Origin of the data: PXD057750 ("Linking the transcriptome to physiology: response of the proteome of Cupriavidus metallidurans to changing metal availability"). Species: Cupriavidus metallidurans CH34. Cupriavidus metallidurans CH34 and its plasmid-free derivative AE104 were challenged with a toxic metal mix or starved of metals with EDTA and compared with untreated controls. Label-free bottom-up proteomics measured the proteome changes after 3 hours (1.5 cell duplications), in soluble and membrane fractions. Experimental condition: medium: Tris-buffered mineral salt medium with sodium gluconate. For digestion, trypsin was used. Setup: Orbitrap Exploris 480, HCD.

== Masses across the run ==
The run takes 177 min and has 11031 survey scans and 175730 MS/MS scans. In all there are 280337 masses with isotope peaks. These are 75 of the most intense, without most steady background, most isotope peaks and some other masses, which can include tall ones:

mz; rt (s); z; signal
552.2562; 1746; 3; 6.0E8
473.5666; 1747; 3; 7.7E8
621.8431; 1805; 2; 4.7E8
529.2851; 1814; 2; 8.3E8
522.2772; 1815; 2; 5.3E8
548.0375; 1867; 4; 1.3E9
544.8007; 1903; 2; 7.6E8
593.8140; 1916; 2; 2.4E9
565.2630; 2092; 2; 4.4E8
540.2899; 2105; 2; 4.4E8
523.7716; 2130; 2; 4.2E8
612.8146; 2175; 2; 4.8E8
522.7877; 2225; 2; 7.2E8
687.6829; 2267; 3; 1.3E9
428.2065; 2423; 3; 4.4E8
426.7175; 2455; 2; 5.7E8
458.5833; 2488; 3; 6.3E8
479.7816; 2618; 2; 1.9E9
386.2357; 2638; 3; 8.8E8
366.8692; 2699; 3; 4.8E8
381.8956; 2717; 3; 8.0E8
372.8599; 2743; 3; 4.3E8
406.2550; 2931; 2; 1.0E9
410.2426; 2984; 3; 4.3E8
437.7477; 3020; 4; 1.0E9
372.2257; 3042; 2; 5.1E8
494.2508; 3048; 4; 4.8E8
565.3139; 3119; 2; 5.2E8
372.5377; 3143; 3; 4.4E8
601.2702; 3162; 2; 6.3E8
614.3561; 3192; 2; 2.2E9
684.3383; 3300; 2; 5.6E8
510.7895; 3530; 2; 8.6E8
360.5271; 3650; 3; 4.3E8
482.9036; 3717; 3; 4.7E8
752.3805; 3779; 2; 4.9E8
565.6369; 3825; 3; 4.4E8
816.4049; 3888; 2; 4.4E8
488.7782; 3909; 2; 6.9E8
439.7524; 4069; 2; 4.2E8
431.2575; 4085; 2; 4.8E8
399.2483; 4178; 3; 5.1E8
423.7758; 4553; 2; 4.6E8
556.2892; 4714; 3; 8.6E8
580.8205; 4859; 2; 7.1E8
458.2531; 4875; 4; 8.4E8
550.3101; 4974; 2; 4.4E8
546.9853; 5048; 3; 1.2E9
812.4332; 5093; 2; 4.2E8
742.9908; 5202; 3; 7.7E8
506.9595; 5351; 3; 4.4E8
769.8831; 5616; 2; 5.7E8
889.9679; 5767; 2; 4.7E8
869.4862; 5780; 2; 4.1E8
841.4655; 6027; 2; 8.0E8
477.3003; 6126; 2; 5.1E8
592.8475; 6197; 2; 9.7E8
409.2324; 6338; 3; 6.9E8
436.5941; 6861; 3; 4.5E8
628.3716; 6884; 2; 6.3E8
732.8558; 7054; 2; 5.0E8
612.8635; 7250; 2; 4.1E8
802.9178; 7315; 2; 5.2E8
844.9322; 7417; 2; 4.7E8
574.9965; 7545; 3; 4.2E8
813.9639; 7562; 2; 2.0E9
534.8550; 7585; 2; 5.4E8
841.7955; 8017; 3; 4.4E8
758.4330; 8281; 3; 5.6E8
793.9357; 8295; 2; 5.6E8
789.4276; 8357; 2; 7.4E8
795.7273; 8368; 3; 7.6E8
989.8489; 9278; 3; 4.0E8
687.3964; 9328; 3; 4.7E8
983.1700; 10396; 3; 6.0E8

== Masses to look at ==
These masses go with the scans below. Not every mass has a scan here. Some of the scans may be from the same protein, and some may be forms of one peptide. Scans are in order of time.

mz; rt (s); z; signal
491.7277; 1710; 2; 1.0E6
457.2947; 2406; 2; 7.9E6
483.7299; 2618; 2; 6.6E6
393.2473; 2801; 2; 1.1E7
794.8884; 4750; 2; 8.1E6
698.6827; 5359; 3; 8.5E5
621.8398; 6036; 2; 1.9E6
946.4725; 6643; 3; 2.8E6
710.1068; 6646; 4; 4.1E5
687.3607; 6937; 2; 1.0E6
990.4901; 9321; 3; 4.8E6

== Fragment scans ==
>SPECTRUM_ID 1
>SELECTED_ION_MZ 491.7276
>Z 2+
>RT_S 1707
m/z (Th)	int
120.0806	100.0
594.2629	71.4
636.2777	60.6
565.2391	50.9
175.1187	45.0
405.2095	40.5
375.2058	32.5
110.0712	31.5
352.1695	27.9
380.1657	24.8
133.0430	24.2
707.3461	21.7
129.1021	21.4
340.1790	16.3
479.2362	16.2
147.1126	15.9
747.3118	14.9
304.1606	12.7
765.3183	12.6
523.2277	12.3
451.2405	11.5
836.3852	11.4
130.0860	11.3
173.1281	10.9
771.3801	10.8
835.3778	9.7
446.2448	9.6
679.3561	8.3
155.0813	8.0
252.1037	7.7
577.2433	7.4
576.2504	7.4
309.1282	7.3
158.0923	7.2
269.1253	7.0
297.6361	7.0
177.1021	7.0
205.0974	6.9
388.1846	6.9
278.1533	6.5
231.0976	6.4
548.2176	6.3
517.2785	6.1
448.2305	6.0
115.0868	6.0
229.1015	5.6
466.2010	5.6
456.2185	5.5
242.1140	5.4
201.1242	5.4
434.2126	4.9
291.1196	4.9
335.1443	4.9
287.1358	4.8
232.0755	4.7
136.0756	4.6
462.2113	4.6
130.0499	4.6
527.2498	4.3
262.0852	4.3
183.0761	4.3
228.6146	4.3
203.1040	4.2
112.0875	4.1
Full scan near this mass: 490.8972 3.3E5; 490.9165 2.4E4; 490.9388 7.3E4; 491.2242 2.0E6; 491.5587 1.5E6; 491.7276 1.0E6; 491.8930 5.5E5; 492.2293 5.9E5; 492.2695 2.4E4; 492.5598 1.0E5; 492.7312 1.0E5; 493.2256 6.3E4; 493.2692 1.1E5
Peak annotations: 147.1126 = y1 +K | 278.1533 = y2 +M | 375.2058 = y3 +P | 446.2448 = y4 +A | 517.2785 = y5 +A | 835.3778 = y8 +GNM[Oxidation] | 205.0974 = b2 +FG | 129.1021 = y1-H2O | 130.0860 = y1-NH3 | 771.3801 = y8-CH4SO | 177.1021 = a2 | 120.0806 = imm F
First choice: FGNM[Oxidation]AAPMK (99%)
Protein: Flavoprotein WrbA (wrbA, Q1LPB0)

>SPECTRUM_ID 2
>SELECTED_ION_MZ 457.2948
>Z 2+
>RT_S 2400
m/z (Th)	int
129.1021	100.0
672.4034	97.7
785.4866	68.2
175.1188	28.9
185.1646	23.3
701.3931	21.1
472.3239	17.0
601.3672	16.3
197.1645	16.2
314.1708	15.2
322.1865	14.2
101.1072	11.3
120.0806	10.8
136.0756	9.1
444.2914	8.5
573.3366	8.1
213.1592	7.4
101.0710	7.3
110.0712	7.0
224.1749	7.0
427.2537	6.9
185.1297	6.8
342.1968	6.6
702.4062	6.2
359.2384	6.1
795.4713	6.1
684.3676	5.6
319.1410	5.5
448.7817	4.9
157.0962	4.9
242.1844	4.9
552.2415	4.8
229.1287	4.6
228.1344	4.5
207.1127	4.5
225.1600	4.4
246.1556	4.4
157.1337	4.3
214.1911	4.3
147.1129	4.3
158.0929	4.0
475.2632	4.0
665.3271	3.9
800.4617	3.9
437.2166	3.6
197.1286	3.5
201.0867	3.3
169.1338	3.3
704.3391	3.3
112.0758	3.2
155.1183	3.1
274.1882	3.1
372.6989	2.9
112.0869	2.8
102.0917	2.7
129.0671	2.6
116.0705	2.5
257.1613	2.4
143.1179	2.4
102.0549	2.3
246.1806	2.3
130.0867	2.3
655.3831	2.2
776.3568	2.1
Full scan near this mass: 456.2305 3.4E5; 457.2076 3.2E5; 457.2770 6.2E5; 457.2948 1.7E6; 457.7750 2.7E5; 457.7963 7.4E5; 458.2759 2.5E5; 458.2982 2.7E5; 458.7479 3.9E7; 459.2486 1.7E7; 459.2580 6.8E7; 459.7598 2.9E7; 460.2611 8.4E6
Peak annotations: 175.1188 = y1 +R | 246.1556 = y2 +A | 359.2384 = y3 +I | 472.3239 = y4 +L | 601.3672 = y5 +E | 672.4034 = y6 +A | 785.4866 = y7 +L | 242.1844 = b2 +KL | 158.0929 = y1-NH3 | 229.1287 = y2-NH3 | 655.3831 = y6-NH3 | 224.1749 = b2-H2O | 225.1600 = b2-NH3 | 101.1072 = a1 | 214.1911 = a2 | 448.7817 = prec-NH3²⁺ | 157.1337 = int(LA-CO) | 185.1297 = int(LA) | 201.0867 = int(AE) | 314.1708 = int(LAE) | 427.2537 = int(LAEL) | 102.0549 = imm E | 112.0869 = imm R-NH3
First choice: KLAELIAR (99%)
Protein: Flavoprotein WrbA (wrbA, Q1LPB0)

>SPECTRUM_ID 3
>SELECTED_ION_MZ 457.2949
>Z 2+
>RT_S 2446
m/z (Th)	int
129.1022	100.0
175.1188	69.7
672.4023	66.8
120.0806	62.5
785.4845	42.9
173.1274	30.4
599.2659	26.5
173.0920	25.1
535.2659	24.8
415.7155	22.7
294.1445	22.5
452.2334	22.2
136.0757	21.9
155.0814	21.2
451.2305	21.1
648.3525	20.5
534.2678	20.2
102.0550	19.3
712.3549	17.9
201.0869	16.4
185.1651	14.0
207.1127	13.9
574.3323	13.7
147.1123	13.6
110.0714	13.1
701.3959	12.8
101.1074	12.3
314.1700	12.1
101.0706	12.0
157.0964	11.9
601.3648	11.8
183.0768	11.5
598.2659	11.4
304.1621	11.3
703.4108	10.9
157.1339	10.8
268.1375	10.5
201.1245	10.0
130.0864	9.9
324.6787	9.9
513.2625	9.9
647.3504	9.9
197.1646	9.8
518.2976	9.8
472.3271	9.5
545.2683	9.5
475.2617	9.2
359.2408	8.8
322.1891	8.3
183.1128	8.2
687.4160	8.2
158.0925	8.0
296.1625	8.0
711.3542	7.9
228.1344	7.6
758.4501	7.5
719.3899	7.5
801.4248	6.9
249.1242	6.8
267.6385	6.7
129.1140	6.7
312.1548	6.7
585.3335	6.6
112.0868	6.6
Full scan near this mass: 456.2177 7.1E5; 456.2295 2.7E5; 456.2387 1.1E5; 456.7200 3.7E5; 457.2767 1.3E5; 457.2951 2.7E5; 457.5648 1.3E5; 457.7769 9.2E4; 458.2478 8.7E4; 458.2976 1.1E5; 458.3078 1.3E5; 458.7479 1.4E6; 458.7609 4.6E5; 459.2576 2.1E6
The same precursor as scan 2. The peaks in common include that scan's y1, y3, y4, y5, y6 and y7.
Peak annotations: 175.1188 = y1 +R | 359.2408 = y3 +IA | 472.3271 = y4 +L | 601.3648 = y5 +E | 672.4023 = y6 +A | 785.4845 = y7 +L | 158.0925 = y1-NH3 | 101.1074 = a1 | 296.1625 = int(LAE-H2O) | 314.1700 = int(LAE) | 102.0550 = imm E | 112.0868 = imm R-NH3 | 129.1140 = imm R
First choice: KLAELIAR (99%)
Protein: Flavoprotein WrbA (wrbA, Q1LPB0)

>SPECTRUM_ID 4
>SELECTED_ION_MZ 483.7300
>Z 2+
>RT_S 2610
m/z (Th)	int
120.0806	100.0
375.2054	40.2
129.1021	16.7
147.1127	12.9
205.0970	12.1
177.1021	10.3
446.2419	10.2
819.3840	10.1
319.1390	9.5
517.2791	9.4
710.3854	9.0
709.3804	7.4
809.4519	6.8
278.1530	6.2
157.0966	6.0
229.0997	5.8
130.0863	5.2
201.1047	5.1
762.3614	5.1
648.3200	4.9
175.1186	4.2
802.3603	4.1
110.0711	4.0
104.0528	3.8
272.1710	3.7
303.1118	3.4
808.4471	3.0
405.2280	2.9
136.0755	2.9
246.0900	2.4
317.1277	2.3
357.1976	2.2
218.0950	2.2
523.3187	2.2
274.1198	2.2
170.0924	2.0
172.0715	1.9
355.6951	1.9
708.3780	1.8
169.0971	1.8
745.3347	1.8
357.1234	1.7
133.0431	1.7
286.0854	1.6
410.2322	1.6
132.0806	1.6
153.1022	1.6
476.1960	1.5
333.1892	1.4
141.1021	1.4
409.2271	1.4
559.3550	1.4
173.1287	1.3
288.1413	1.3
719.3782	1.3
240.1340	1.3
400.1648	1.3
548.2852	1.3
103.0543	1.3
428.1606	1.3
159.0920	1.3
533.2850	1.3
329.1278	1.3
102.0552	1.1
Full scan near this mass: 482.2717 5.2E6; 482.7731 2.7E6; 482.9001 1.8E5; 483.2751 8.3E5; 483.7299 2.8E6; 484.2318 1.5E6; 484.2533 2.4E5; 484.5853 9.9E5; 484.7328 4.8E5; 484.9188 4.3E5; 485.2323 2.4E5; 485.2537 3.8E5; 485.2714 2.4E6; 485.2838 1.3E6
Against scan 1, this peptide measures about 16.00 Da lighter. Shared peaks include that scan's b2, y1, y2, y3, y4 and y5. Shifted by that mass: that scan's y8 to 819.3840.
Peak annotations: 147.1127 = y1 +K | 278.1530 = y2 +M | 375.2054 = y3 +P | 446.2419 = y4 +A | 517.2791 = y5 +A | 648.3200 = y6 +M | 762.3614 = y7 +N | 819.3840 = y8 +G | 205.0970 = b2 +FG | 319.1390 = b3 +N | 129.1021 = y1-H2O | 130.0863 = y1-NH3 | 357.1976 = y3-H2O | 745.3347 = y7-NH3 | 802.3603 = y8-NH3 | 177.1021 = a2 | 141.1021 = int(AP-CO) | 169.0971 = int(AP) | 172.0715 = int(GN) | 201.1047 = int(PM-CO) | 218.0950 = int(NM-CO) | 229.0997 = int(PM) | 240.1340 = int(AAP) | 246.0900 = int(NM) | 274.1198 = int(MAA) | 303.1118 = int(GNM) | 317.1277 = int(NMA) | 104.0528 = imm M | 120.0806 = imm F
First choice: FGNMAAPMK (99%)
Protein: Flavoprotein WrbA (wrbA, Q1LPB0)

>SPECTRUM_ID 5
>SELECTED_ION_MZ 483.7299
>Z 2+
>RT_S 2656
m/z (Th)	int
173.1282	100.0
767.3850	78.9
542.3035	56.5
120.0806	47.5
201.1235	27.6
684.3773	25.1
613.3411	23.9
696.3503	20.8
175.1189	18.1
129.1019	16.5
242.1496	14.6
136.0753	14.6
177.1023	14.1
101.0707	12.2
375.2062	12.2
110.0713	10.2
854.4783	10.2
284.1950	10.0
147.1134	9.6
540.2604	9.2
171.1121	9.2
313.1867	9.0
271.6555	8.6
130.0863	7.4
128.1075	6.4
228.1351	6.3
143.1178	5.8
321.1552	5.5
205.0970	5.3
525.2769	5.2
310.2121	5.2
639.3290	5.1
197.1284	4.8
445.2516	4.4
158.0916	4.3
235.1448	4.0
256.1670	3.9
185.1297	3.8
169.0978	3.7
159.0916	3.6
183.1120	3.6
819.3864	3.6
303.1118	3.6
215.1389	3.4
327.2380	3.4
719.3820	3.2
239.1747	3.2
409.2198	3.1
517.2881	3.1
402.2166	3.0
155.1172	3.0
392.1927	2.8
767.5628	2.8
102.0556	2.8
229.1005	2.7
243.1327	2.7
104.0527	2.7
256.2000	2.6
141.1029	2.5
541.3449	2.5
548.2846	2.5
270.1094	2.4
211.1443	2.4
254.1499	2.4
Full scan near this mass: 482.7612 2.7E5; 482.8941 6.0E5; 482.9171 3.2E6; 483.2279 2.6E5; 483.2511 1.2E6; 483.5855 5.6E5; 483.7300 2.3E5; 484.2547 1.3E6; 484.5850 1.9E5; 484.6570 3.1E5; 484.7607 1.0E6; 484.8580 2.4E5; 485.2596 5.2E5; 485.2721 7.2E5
Same precursor as scan 4. Shared peaks include that scan's b2, y1, y3, y5 and y8.
Peak annotations: 147.1134 = y1 +K | 375.2062 = y3 +PM | 517.2881 = y5 +AA | 819.3864 = y8 +GNM | 205.0970 = b2 +FG | 129.1019 = y1-H2O | 130.0863 = y1-NH3 | 177.1023 = a2 | 104.0527 = imm M | 120.0806 = imm F
First choice: FGNMAAPMK (90%)
Protein: Flavoprotein WrbA (wrbA, Q1LPB0)
Probable co-eluting peptide: LGLAAPAGAAR, 2+, precursor 484.29. Ions: 171.1121 = b2 | 175.1189 = y1 | 284.1950 = b3 | 445.2516 = y5 | 542.3035 = y6 | 613.3411 = y7 | 684.3773 = y8

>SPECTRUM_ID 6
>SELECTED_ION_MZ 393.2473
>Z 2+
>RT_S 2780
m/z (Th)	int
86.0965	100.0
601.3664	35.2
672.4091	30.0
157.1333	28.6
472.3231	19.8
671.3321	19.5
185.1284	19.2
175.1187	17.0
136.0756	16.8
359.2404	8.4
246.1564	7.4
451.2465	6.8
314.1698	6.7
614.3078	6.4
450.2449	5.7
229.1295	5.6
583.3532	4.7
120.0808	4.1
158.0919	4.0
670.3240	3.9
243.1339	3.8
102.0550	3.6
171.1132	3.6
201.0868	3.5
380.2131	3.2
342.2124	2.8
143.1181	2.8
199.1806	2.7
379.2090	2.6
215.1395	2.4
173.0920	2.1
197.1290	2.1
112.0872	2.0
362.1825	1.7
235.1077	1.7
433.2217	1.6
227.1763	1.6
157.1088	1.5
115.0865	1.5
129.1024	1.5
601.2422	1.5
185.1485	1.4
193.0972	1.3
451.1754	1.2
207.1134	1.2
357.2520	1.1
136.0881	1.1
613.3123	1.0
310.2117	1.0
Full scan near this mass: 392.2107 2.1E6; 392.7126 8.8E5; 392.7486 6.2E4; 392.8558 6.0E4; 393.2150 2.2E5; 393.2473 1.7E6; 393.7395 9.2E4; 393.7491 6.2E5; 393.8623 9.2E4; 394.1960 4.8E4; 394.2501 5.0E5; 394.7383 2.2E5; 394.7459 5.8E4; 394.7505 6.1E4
Relative to scan 2, the neutral mass is about 128.10 Da lighter. Shared peaks include scan 2's y1, y2, y3, y4, y5 and y6.
Peak annotations: 175.1187 = y1 +R | 246.1564 = y2 +A | 359.2404 = y3 +I | 472.3231 = y4 +L | 601.3664 = y5 +E | 672.4091 = y6 +A | 185.1284 = b2 +LA | 314.1698 = b3 +E | 157.1088 = y1-H2O | 158.0919 = y1-NH3 | 229.1295 = y2-NH3 | 342.2124 = y3-NH3 | 583.3532 = y5-H2O | 157.1333 = a2 | 173.0920 = int(AE-CO) | 199.1806 = int(LI-CO) | 201.0868 = int(AE) | 215.1395 = int(EL-CO) | 227.1763 = int(LI) | 243.1339 = int(EL) | 86.0965 = imm L/I | 102.0550 = imm E | 112.0872 = imm R-NH3
First choice: LAELIAR (95%)
Protein: Flavoprotein WrbA (wrbA, Q1LPB0)

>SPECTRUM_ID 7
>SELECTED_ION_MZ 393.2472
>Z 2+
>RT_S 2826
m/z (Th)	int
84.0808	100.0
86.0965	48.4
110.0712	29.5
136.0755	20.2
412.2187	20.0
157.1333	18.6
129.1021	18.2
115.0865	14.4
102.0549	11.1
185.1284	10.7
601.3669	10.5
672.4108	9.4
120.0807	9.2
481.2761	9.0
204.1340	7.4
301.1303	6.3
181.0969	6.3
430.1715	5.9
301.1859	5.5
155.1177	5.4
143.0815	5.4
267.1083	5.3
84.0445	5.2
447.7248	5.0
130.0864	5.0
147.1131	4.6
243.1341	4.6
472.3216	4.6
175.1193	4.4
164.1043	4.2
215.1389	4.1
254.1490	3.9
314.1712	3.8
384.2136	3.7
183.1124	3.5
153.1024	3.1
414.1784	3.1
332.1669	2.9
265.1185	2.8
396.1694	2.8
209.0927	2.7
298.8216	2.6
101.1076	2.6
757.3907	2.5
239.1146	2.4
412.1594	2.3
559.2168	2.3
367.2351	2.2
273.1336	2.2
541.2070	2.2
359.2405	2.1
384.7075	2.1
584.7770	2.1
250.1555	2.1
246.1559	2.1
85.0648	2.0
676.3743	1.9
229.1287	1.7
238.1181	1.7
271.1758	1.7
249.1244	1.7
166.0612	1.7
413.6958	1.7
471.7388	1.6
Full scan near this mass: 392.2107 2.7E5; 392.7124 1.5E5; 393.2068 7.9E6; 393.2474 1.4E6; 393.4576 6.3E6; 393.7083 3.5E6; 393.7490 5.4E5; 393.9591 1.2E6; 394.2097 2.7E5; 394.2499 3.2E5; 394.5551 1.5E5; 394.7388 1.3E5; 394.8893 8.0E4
Same precursor as scan 6. Recurring here: that scan's b2, b3, y1, y2, y3, y4, y5 and y6.
Peak annotations: 175.1193 = y1 +R | 246.1559 = y2 +A | 359.2405 = y3 +I | 472.3216 = y4 +L | 601.3669 = y5 +E | 301.1859 = y5²⁺ | 672.4108 = y6 +A | 185.1284 = b2 +LA | 314.1712 = b3 +E | 229.1287 = y2-NH3 | 157.1333 = a2 | 84.0445 = imm E-H2O | 86.0965 = imm L/I | 102.0549 = imm E
First choice: LAELIAR (95%)
Protein: Flavoprotein WrbA (wrbA, Q1LPB0)

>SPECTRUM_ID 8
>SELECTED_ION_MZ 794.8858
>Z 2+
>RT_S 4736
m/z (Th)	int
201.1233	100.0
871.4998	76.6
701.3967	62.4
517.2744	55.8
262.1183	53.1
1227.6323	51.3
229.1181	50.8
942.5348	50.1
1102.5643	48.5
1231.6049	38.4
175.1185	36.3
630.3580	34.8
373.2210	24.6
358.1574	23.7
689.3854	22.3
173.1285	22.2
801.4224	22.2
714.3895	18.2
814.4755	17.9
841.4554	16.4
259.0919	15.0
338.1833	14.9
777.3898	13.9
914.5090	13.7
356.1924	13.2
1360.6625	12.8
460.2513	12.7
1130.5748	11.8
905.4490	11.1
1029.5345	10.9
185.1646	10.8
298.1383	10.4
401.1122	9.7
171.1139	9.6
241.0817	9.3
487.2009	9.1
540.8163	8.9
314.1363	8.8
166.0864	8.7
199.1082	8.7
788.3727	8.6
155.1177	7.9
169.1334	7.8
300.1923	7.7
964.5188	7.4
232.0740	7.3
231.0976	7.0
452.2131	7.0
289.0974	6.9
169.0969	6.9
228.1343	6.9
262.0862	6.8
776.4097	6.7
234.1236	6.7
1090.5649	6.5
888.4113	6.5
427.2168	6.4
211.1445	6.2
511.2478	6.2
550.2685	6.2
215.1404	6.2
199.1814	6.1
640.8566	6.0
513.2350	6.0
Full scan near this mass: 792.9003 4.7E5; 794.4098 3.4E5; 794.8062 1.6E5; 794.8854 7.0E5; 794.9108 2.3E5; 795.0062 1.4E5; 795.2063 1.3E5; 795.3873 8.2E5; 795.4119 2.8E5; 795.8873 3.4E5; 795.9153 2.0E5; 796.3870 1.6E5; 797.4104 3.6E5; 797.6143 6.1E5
Peak annotations: 175.1185 = y1 +R | 373.2210 = y3 +PT | 460.2513 = y4 +S | 517.2744 = y5 +G | 630.3580 = y6 +L | 701.3967 = y7 +A | 814.4755 = y8 +L | 871.4998 = y9 +G | 942.5348 = y10 +A | 1102.5643 = y11 +C[Carbamidomethyl] | 1231.6049 = y12 +E | 1360.6625 = y13 +E | 229.1181 = b2 +DL | 358.1574 = b3 +E | 487.2009 = b4 +E | 356.1924 = y3-NH3 | 201.1233 = a2 | 171.1139 = int(GL) | 199.1082 = int(PT) | 231.0976 = int(EE-CO) | 232.0740 = int(C[Carbamidomethyl]A) | 241.0817 = int(EE-H2O) | 259.0919 = int(EE) | 289.0974 = int(C[Carbamidomethyl]AG)
First choice: DLEEC[Carbamidomethyl]AGLALGSPTR (99%)
Protein: Flavoprotein WrbA (wrbA, Q1LPB0)
Probable co-eluting peptide: FNVPTDLSPNQTVR, 2+, precursor 794.41. Ions: 262.1183 = b2 | 714.3895 = y6 | 801.4224 = y7 | 914.5090 = y8 | 1029.5345 = y9 | 1130.5748 = y10 | 1227.6323 = y11

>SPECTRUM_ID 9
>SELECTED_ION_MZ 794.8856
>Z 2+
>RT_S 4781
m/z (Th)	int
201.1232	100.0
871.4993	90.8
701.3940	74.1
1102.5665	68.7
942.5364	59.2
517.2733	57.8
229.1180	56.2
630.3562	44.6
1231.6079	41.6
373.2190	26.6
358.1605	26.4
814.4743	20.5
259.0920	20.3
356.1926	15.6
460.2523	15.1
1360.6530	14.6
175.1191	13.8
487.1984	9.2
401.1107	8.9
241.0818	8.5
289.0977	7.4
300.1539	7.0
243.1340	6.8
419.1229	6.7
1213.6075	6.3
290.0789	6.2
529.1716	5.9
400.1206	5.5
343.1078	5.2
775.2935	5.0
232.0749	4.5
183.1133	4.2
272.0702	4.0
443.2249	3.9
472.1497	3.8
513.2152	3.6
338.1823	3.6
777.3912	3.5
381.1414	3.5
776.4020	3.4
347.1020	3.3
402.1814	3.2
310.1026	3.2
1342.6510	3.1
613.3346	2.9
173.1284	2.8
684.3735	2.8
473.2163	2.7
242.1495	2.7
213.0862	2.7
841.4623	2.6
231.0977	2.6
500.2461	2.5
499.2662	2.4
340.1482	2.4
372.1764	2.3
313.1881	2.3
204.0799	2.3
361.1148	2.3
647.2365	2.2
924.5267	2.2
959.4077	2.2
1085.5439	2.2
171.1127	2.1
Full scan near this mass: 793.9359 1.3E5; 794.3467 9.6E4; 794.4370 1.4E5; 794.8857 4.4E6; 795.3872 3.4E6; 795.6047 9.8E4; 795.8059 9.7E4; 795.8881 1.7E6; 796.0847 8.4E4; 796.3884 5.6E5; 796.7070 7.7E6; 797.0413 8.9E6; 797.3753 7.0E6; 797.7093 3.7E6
Same precursor as scan 8. The peaks in common include that scan's y6, y7, y8, y9, y10, y11, y12 and y13.
Peak annotations: 175.1191 = y1 +R | 373.2190 = y3 +PT | 460.2523 = y4 +S | 517.2733 = y5 +G | 630.3562 = y6 +L | 701.3940 = y7 +A | 814.4743 = y8 +L | 871.4993 = y9 +G | 942.5364 = y10 +A | 1102.5665 = y11 +C[Carbamidomethyl] | 1231.6079 = y12 +E | 1360.6530 = y13 +E | 229.1180 = b2 +DL | 358.1605 = b3 +E | 487.1984 = b4 +E | 647.2365 = b5 +C[Carbamidomethyl] | 775.2935 = b7 +AG | 959.4077 = b9 +LA | 356.1926 = y3-NH3 | 443.2249 = y4-NH3 | 499.2662 = y5-H2O | 500.2461 = y5-NH3 | 613.3346 = y6-NH3 | 684.3735 = y7-NH3 | 924.5267 = y10-H2O | 1085.5439 = y11-NH3 | 1213.6075 = y12-H2O | 1342.6510 = y13-H2O | 340.1482 = b3-H2O | 201.1232 = a2 | 171.1127 = int(GL) | 204.0799 = int(C[Carbamidomethyl]A-CO) | 231.0977 = int(EE-CO) | 232.0749 = int(C[Carbamidomethyl]A) | 241.0818 = int(EE-H2O) | 242.1495 = int(AGL) | 243.1340 = int(LE) | 259.0920 = int(EE) | 272.0702 = int(EC[Carbamidomethyl]-H2O) | 289.0977 = int(C[Carbamidomethyl]AG) | 290.0789 = int(EC[Carbamidomethyl]) | 313.1881 = int(AGLA) | 343.1078 = int(EC[Carbamidomethyl]A-H2O) | 361.1148 = int(EC[Carbamidomethyl]A) | 372.1764 = int(LEE) | 401.1107 = int(EEC[Carbamidomethyl]-H2O) | 402.1814 = int(C[Carbamidomethyl]AGL) | 419.1229 = int(EEC[Carbamidomethyl])
First choice: DLEEC[Carbamidomethyl]AGLALGSPTR (99%)
Protein: Flavoprotein WrbA (wrbA, Q1LPB0)

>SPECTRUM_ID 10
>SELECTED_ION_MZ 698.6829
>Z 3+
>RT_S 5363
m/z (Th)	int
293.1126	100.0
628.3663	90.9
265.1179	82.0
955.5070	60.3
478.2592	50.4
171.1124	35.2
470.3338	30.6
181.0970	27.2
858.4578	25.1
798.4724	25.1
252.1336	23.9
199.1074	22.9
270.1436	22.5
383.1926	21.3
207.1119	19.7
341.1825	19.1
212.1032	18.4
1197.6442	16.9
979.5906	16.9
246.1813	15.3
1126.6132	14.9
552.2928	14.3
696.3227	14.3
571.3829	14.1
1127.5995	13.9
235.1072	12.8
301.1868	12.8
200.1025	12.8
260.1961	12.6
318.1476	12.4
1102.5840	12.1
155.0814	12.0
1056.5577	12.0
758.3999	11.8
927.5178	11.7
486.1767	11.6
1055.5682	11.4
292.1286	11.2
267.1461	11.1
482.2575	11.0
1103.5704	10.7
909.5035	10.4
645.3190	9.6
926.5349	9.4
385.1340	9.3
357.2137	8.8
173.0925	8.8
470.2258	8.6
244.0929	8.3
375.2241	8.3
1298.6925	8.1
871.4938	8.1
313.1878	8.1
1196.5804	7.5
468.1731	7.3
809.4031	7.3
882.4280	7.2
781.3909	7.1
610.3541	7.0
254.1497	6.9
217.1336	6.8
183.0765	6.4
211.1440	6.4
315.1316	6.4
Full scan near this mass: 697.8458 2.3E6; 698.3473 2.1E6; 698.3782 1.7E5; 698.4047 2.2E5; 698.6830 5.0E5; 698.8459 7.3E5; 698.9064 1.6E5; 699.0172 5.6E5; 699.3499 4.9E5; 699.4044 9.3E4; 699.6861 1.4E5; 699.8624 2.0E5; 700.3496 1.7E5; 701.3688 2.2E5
Peak annotations: none made
First choice: no confident match
Seems to contain ions of: YEFPGDDTPIIK, 2+, precursor 697.85. Ions: 260.1961 = y2 | 293.1126 = b2 | 470.3338 = y4 | 571.3829 = y5 | 858.4578 = y8 | 955.5070 = y9 | 1102.5840 = y10

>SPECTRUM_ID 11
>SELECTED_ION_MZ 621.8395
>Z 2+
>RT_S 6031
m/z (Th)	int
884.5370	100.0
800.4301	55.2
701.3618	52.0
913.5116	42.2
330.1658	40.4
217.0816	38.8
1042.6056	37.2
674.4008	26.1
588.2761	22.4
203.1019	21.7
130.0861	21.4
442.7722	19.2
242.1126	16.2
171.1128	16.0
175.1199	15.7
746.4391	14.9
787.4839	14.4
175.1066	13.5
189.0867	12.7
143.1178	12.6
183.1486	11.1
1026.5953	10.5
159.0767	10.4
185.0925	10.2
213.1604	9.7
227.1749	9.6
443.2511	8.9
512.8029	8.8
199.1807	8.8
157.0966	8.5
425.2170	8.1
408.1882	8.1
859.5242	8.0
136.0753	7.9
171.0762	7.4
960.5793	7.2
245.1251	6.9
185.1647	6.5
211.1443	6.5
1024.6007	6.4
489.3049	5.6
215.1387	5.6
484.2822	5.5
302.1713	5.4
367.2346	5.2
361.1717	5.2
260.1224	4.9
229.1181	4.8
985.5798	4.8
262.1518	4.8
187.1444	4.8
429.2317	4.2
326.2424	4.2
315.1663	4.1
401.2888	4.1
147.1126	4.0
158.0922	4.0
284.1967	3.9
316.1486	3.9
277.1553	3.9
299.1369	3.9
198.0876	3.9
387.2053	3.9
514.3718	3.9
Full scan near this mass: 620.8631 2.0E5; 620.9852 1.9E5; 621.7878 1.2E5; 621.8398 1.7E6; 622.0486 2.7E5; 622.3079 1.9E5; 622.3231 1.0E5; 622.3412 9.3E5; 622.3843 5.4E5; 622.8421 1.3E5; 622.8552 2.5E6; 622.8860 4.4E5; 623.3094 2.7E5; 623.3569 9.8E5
Peak annotations: 175.1199 = y1 +R | 262.1518 = y2 +S | 425.2170 = y3 +Y | 588.2761 = y4 +Y | 701.3618 = y5 +L | 800.4301 = y6 +V | 913.5116 = y7 +L | 1026.5953 = y8 +I | 217.0816 = b2 +TD | 330.1658 = b3 +I | 443.2511 = b4 +L | 158.0922 = y1-NH3 | 245.1251 = y2-NH3 | 408.1882 = y3-NH3 | 189.0867 = a2 | 302.1713 = a3 | 326.2424 = int(ILV) | 489.3049 = int(LVLY) | 136.0753 = imm Y
First choice: TDILVLYYSR (99%)
Protein: Flavoprotein WrbA (wrbA, Q1LPB0)

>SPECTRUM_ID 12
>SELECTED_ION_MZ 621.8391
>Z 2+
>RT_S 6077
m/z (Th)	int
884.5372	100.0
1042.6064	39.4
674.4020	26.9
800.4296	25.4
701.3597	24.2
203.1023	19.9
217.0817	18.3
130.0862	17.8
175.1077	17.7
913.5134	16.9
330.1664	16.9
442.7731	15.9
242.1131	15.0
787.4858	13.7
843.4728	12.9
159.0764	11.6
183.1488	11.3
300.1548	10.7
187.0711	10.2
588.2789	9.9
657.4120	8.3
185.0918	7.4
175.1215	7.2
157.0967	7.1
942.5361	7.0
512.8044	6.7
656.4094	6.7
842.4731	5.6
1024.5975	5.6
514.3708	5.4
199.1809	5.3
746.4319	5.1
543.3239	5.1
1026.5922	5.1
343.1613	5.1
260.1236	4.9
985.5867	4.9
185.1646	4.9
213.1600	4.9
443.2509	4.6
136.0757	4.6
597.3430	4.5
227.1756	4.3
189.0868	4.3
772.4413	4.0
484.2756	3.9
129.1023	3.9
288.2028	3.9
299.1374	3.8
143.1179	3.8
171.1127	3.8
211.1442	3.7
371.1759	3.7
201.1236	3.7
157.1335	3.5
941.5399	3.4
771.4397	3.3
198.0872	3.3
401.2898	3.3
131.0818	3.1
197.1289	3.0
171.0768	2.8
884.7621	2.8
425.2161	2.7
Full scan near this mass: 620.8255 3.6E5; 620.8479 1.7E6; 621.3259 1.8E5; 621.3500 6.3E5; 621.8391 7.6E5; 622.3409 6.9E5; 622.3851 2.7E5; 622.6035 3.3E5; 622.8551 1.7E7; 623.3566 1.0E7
Same precursor as scan 11. The peaks in common include that scan's b4, y1, y3, y4, y5, y6, y7 and y8.
Peak annotations: 175.1215 = y1 +R | 425.2161 = y3 +YS | 588.2789 = y4 +Y | 701.3597 = y5 +L | 800.4296 = y6 +V | 913.5134 = y7 +L | 1026.5922 = y8 +I | 217.0817 = b2 +TD | 330.1664 = b3 +I | 443.2509 = b4 +L | 189.0868 = a2 | 136.0757 = imm Y
First choice: TDILVLYYSR (99%)
Protein: Flavoprotein WrbA (wrbA, Q1LPB0)

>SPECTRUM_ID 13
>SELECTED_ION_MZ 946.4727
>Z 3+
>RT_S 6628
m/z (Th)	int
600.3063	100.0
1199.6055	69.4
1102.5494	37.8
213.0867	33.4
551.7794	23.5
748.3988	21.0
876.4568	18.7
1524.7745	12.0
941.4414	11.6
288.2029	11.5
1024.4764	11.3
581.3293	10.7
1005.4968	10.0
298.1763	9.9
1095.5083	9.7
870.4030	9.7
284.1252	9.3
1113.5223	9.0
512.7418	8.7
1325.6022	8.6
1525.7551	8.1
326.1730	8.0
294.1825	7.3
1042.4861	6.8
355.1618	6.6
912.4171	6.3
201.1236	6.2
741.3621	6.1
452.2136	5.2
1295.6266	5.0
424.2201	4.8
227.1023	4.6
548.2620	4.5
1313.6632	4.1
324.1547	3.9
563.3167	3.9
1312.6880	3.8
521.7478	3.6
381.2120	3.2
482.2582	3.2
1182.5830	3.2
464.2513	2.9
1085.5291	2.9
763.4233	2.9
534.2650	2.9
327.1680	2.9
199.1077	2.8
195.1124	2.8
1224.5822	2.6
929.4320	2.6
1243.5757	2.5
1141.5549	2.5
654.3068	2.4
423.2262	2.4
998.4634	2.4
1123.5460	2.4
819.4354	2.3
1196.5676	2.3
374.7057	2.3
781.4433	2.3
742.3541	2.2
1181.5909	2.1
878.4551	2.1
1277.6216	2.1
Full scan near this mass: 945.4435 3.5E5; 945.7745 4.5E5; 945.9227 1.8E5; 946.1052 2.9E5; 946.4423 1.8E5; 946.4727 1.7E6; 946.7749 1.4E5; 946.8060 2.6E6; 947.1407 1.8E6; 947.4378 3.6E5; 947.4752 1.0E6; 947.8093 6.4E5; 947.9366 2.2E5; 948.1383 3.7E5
Peak annotations: 288.2029 = y2 +LR | 326.1730 = y5²⁺ +YAE | 748.3988 = y6 +P | 374.7057 = y6²⁺ | 819.4354 = y7 +A | 876.4568 = y8 +G | 1005.4968 = y9 +E | 1102.5494 = y10 +P | 551.7794 = y10²⁺ | 1199.6055 = y11 +P | 600.3063 = y11²⁺ | 1312.6880 = y12 +I | 1524.7745 = y14 +PD | 201.1236 = b2 +TV | 298.1763 = b3 +P | 581.3293 = b6 +PVS | 781.4433 = b8 +TV | 1141.5549 = b11 +C[Carbamidomethyl]EA | 1085.5291 = y10-NH3 | 1181.5909 = y11-H2O | 1182.5830 = y11-NH3 | 563.3167 = b6-H2O | 1123.5460 = b11-H2O | 1224.5822 = b12-H2O | 1295.6266 = b13-H2O | 195.1124 = int(PP) | 199.1077 = int(PE-CO) | 213.0867 = int(PD) | 227.1023 = int(PE) | 284.1252 = int(APD) | 294.1825 = int(VPP) | 324.1547 = int(PPE) | 355.1618 = int(PEGA) | 381.2120 = int(PPVS) | 423.2262 = int(PDIP) | 452.2136 = int(PPEGA) | 482.2582 = int(PPVST)
First choice: TVPPVSTVC[Carbamidomethyl]EATAPDIPPEGAPYAELR (95%)
Protein: Flavoprotein WrbA (wrbA, Q1LPB0)

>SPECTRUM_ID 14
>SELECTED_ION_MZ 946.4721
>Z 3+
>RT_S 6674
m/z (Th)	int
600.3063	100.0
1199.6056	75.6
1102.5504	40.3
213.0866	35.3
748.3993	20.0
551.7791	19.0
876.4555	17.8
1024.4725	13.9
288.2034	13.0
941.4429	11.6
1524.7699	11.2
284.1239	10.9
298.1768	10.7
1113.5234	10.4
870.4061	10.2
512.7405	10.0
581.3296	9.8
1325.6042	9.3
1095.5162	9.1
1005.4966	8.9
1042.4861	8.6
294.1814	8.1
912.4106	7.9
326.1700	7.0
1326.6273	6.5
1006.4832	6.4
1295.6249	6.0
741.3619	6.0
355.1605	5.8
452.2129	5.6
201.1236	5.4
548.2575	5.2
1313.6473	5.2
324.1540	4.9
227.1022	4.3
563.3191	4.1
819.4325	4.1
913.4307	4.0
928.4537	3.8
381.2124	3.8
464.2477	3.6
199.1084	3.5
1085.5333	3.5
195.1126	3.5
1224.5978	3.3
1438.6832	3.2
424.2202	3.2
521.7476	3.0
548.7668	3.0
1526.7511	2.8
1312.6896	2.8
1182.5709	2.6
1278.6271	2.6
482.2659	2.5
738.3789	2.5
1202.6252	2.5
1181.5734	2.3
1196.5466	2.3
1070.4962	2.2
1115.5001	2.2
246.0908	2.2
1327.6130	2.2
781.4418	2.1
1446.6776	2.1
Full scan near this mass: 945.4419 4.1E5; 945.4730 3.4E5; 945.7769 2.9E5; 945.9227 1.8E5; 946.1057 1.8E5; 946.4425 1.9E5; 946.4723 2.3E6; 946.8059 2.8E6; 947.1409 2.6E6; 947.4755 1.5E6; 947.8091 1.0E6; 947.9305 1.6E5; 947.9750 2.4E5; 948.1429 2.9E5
Same precursor as scan 13. Shared peaks include scan 13's y8, y9, y10, y10²⁺, y11, y11²⁺, y12 and y14.
Peak annotations: 288.2034 = y2 +LR | 748.3993 = y6 | 819.4325 = y7 +A | 876.4555 = y8 +G | 1005.4966 = y9 +E | 1102.5504 = y10 +P | 551.7791 = y10²⁺ | 1199.6056 = y11 +P | 600.3063 = y11²⁺ | 1312.6896 = y12 +I | 1524.7699 = y14 +PD | 201.1236 = b2 +TV | 298.1768 = b3 +P | 581.3296 = b6 +PVS | 781.4418 = b8 +TV | 1313.6473 = b13 | 1085.5333 = y10-NH3 | 1182.5709 = y11-NH3 | 563.3191 = b6-H2O | 1224.5978 = b12-H2O | 1295.6249 = b13-H2O | 195.1126 = int(PP) | 199.1084 = int(PE-CO) | 213.0866 = int(PD) | 227.1022 = int(PE) | 284.1239 = int(APD) | 294.1814 = int(VPP) | 324.1540 = int(PPE) | 326.1700 = int(PDI) | 355.1605 = int(PEGA) | 381.2124 = int(PPVS) | 452.2129 = int(PPEGA)
First choice: TVPPVSTVC[Carbamidomethyl]EATAPDIPPEGAPYAELR (98%)
Protein: Flavoprotein WrbA (wrbA, Q1LPB0)

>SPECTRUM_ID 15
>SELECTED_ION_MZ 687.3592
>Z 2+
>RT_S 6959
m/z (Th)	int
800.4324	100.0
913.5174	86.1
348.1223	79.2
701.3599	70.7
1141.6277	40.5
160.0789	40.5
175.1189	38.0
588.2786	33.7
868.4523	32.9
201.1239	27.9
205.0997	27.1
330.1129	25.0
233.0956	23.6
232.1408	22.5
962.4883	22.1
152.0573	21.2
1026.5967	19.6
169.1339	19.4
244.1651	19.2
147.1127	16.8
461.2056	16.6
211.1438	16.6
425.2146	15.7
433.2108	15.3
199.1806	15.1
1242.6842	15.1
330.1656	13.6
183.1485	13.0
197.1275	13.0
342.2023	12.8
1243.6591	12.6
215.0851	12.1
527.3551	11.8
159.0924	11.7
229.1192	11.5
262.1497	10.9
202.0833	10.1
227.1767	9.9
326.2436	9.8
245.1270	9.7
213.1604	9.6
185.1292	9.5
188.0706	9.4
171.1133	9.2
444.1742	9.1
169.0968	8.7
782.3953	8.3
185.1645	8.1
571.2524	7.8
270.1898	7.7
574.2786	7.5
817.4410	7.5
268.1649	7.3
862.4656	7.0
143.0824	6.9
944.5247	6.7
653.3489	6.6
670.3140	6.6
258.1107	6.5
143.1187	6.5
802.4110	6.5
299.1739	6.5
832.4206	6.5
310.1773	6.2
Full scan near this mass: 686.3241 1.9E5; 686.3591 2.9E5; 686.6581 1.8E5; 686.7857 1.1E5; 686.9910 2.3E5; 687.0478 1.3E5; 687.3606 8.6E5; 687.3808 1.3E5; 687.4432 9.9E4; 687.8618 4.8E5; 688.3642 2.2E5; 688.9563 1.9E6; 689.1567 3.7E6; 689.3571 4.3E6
Compared with scan 11, this peptide measures about 131.04 Da heavier. Shared peaks include scan 11's y1, y2, y3, y4, y5, y6, y7 and y8. Moved by the same mass: scan 11's b2 to 348.1223 (b3 here), b3 to 461.2056 (b4 here).
Peak annotations: 175.1189 = y1 +R | 262.1497 = y2 +S | 425.2146 = y3 +Y | 588.2786 = y4 +Y | 701.3599 = y5 +L | 800.4324 = y6 +V | 913.5174 = y7 +L | 1026.5967 = y8 +I | 1141.6277 = y9 +D | 1242.6842 = y10 +T | 233.0956 = b2 +MT | 348.1223 = b3 +D | 461.2056 = b4 +I | 245.1270 = y2-NH3 | 571.2524 = y4-NH3 | 215.0851 = b2-H2O | 330.1129 = b3-H2O | 205.0997 = a2 | 433.2108 = a4 | 185.1645 = int(LV-CO) | 199.1806 = int(IL-CO) | 201.1239 = int(DI-CO) | 213.1604 = int(LV) | 227.1767 = int(IL) | 229.1192 = int(DI) | 326.2436 = int(ILV) | 330.1656 = int(TDI) | 342.2023 = int(DIL)
First choice: MTDILVLYYSR (99%)
Protein: Flavoprotein WrbA (wrbA, Q1LPB0)

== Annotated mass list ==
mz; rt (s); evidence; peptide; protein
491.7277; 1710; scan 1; FGNM[Oxidation]AAPMK; wrbA
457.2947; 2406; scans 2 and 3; KLAELIAR; wrbA
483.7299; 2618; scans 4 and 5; FGNMAAPMK; wrbA
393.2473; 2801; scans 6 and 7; LAELIAR; wrbA
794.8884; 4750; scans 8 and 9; DLEEC[Carbamidomethyl]AGLALGSPTR; wrbA
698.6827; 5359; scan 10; unknown; -
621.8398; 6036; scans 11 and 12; TDILVLYYSR; wrbA
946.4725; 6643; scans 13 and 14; TVPPVSTVC[Carbamidomethyl]EATAPDIPPEGAPYAELR; wrbA
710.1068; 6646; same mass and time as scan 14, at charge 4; TVPPVSTVC[Carbamidomethyl]EATAPDIPPEGAPYAELR; wrbA
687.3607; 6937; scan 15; MTDILVLYYSR; wrbA
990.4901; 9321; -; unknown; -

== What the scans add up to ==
- Scans 1, 2, 3, 4, 5, 6, 7, 8, 9, 11, 12, 13, 14 and 15: 7 peptides of Flavoprotein WrbA (wrbA, Q1LPB0). These scans cover residues 13-23, 29-36 and 50-100 of its 209 residues.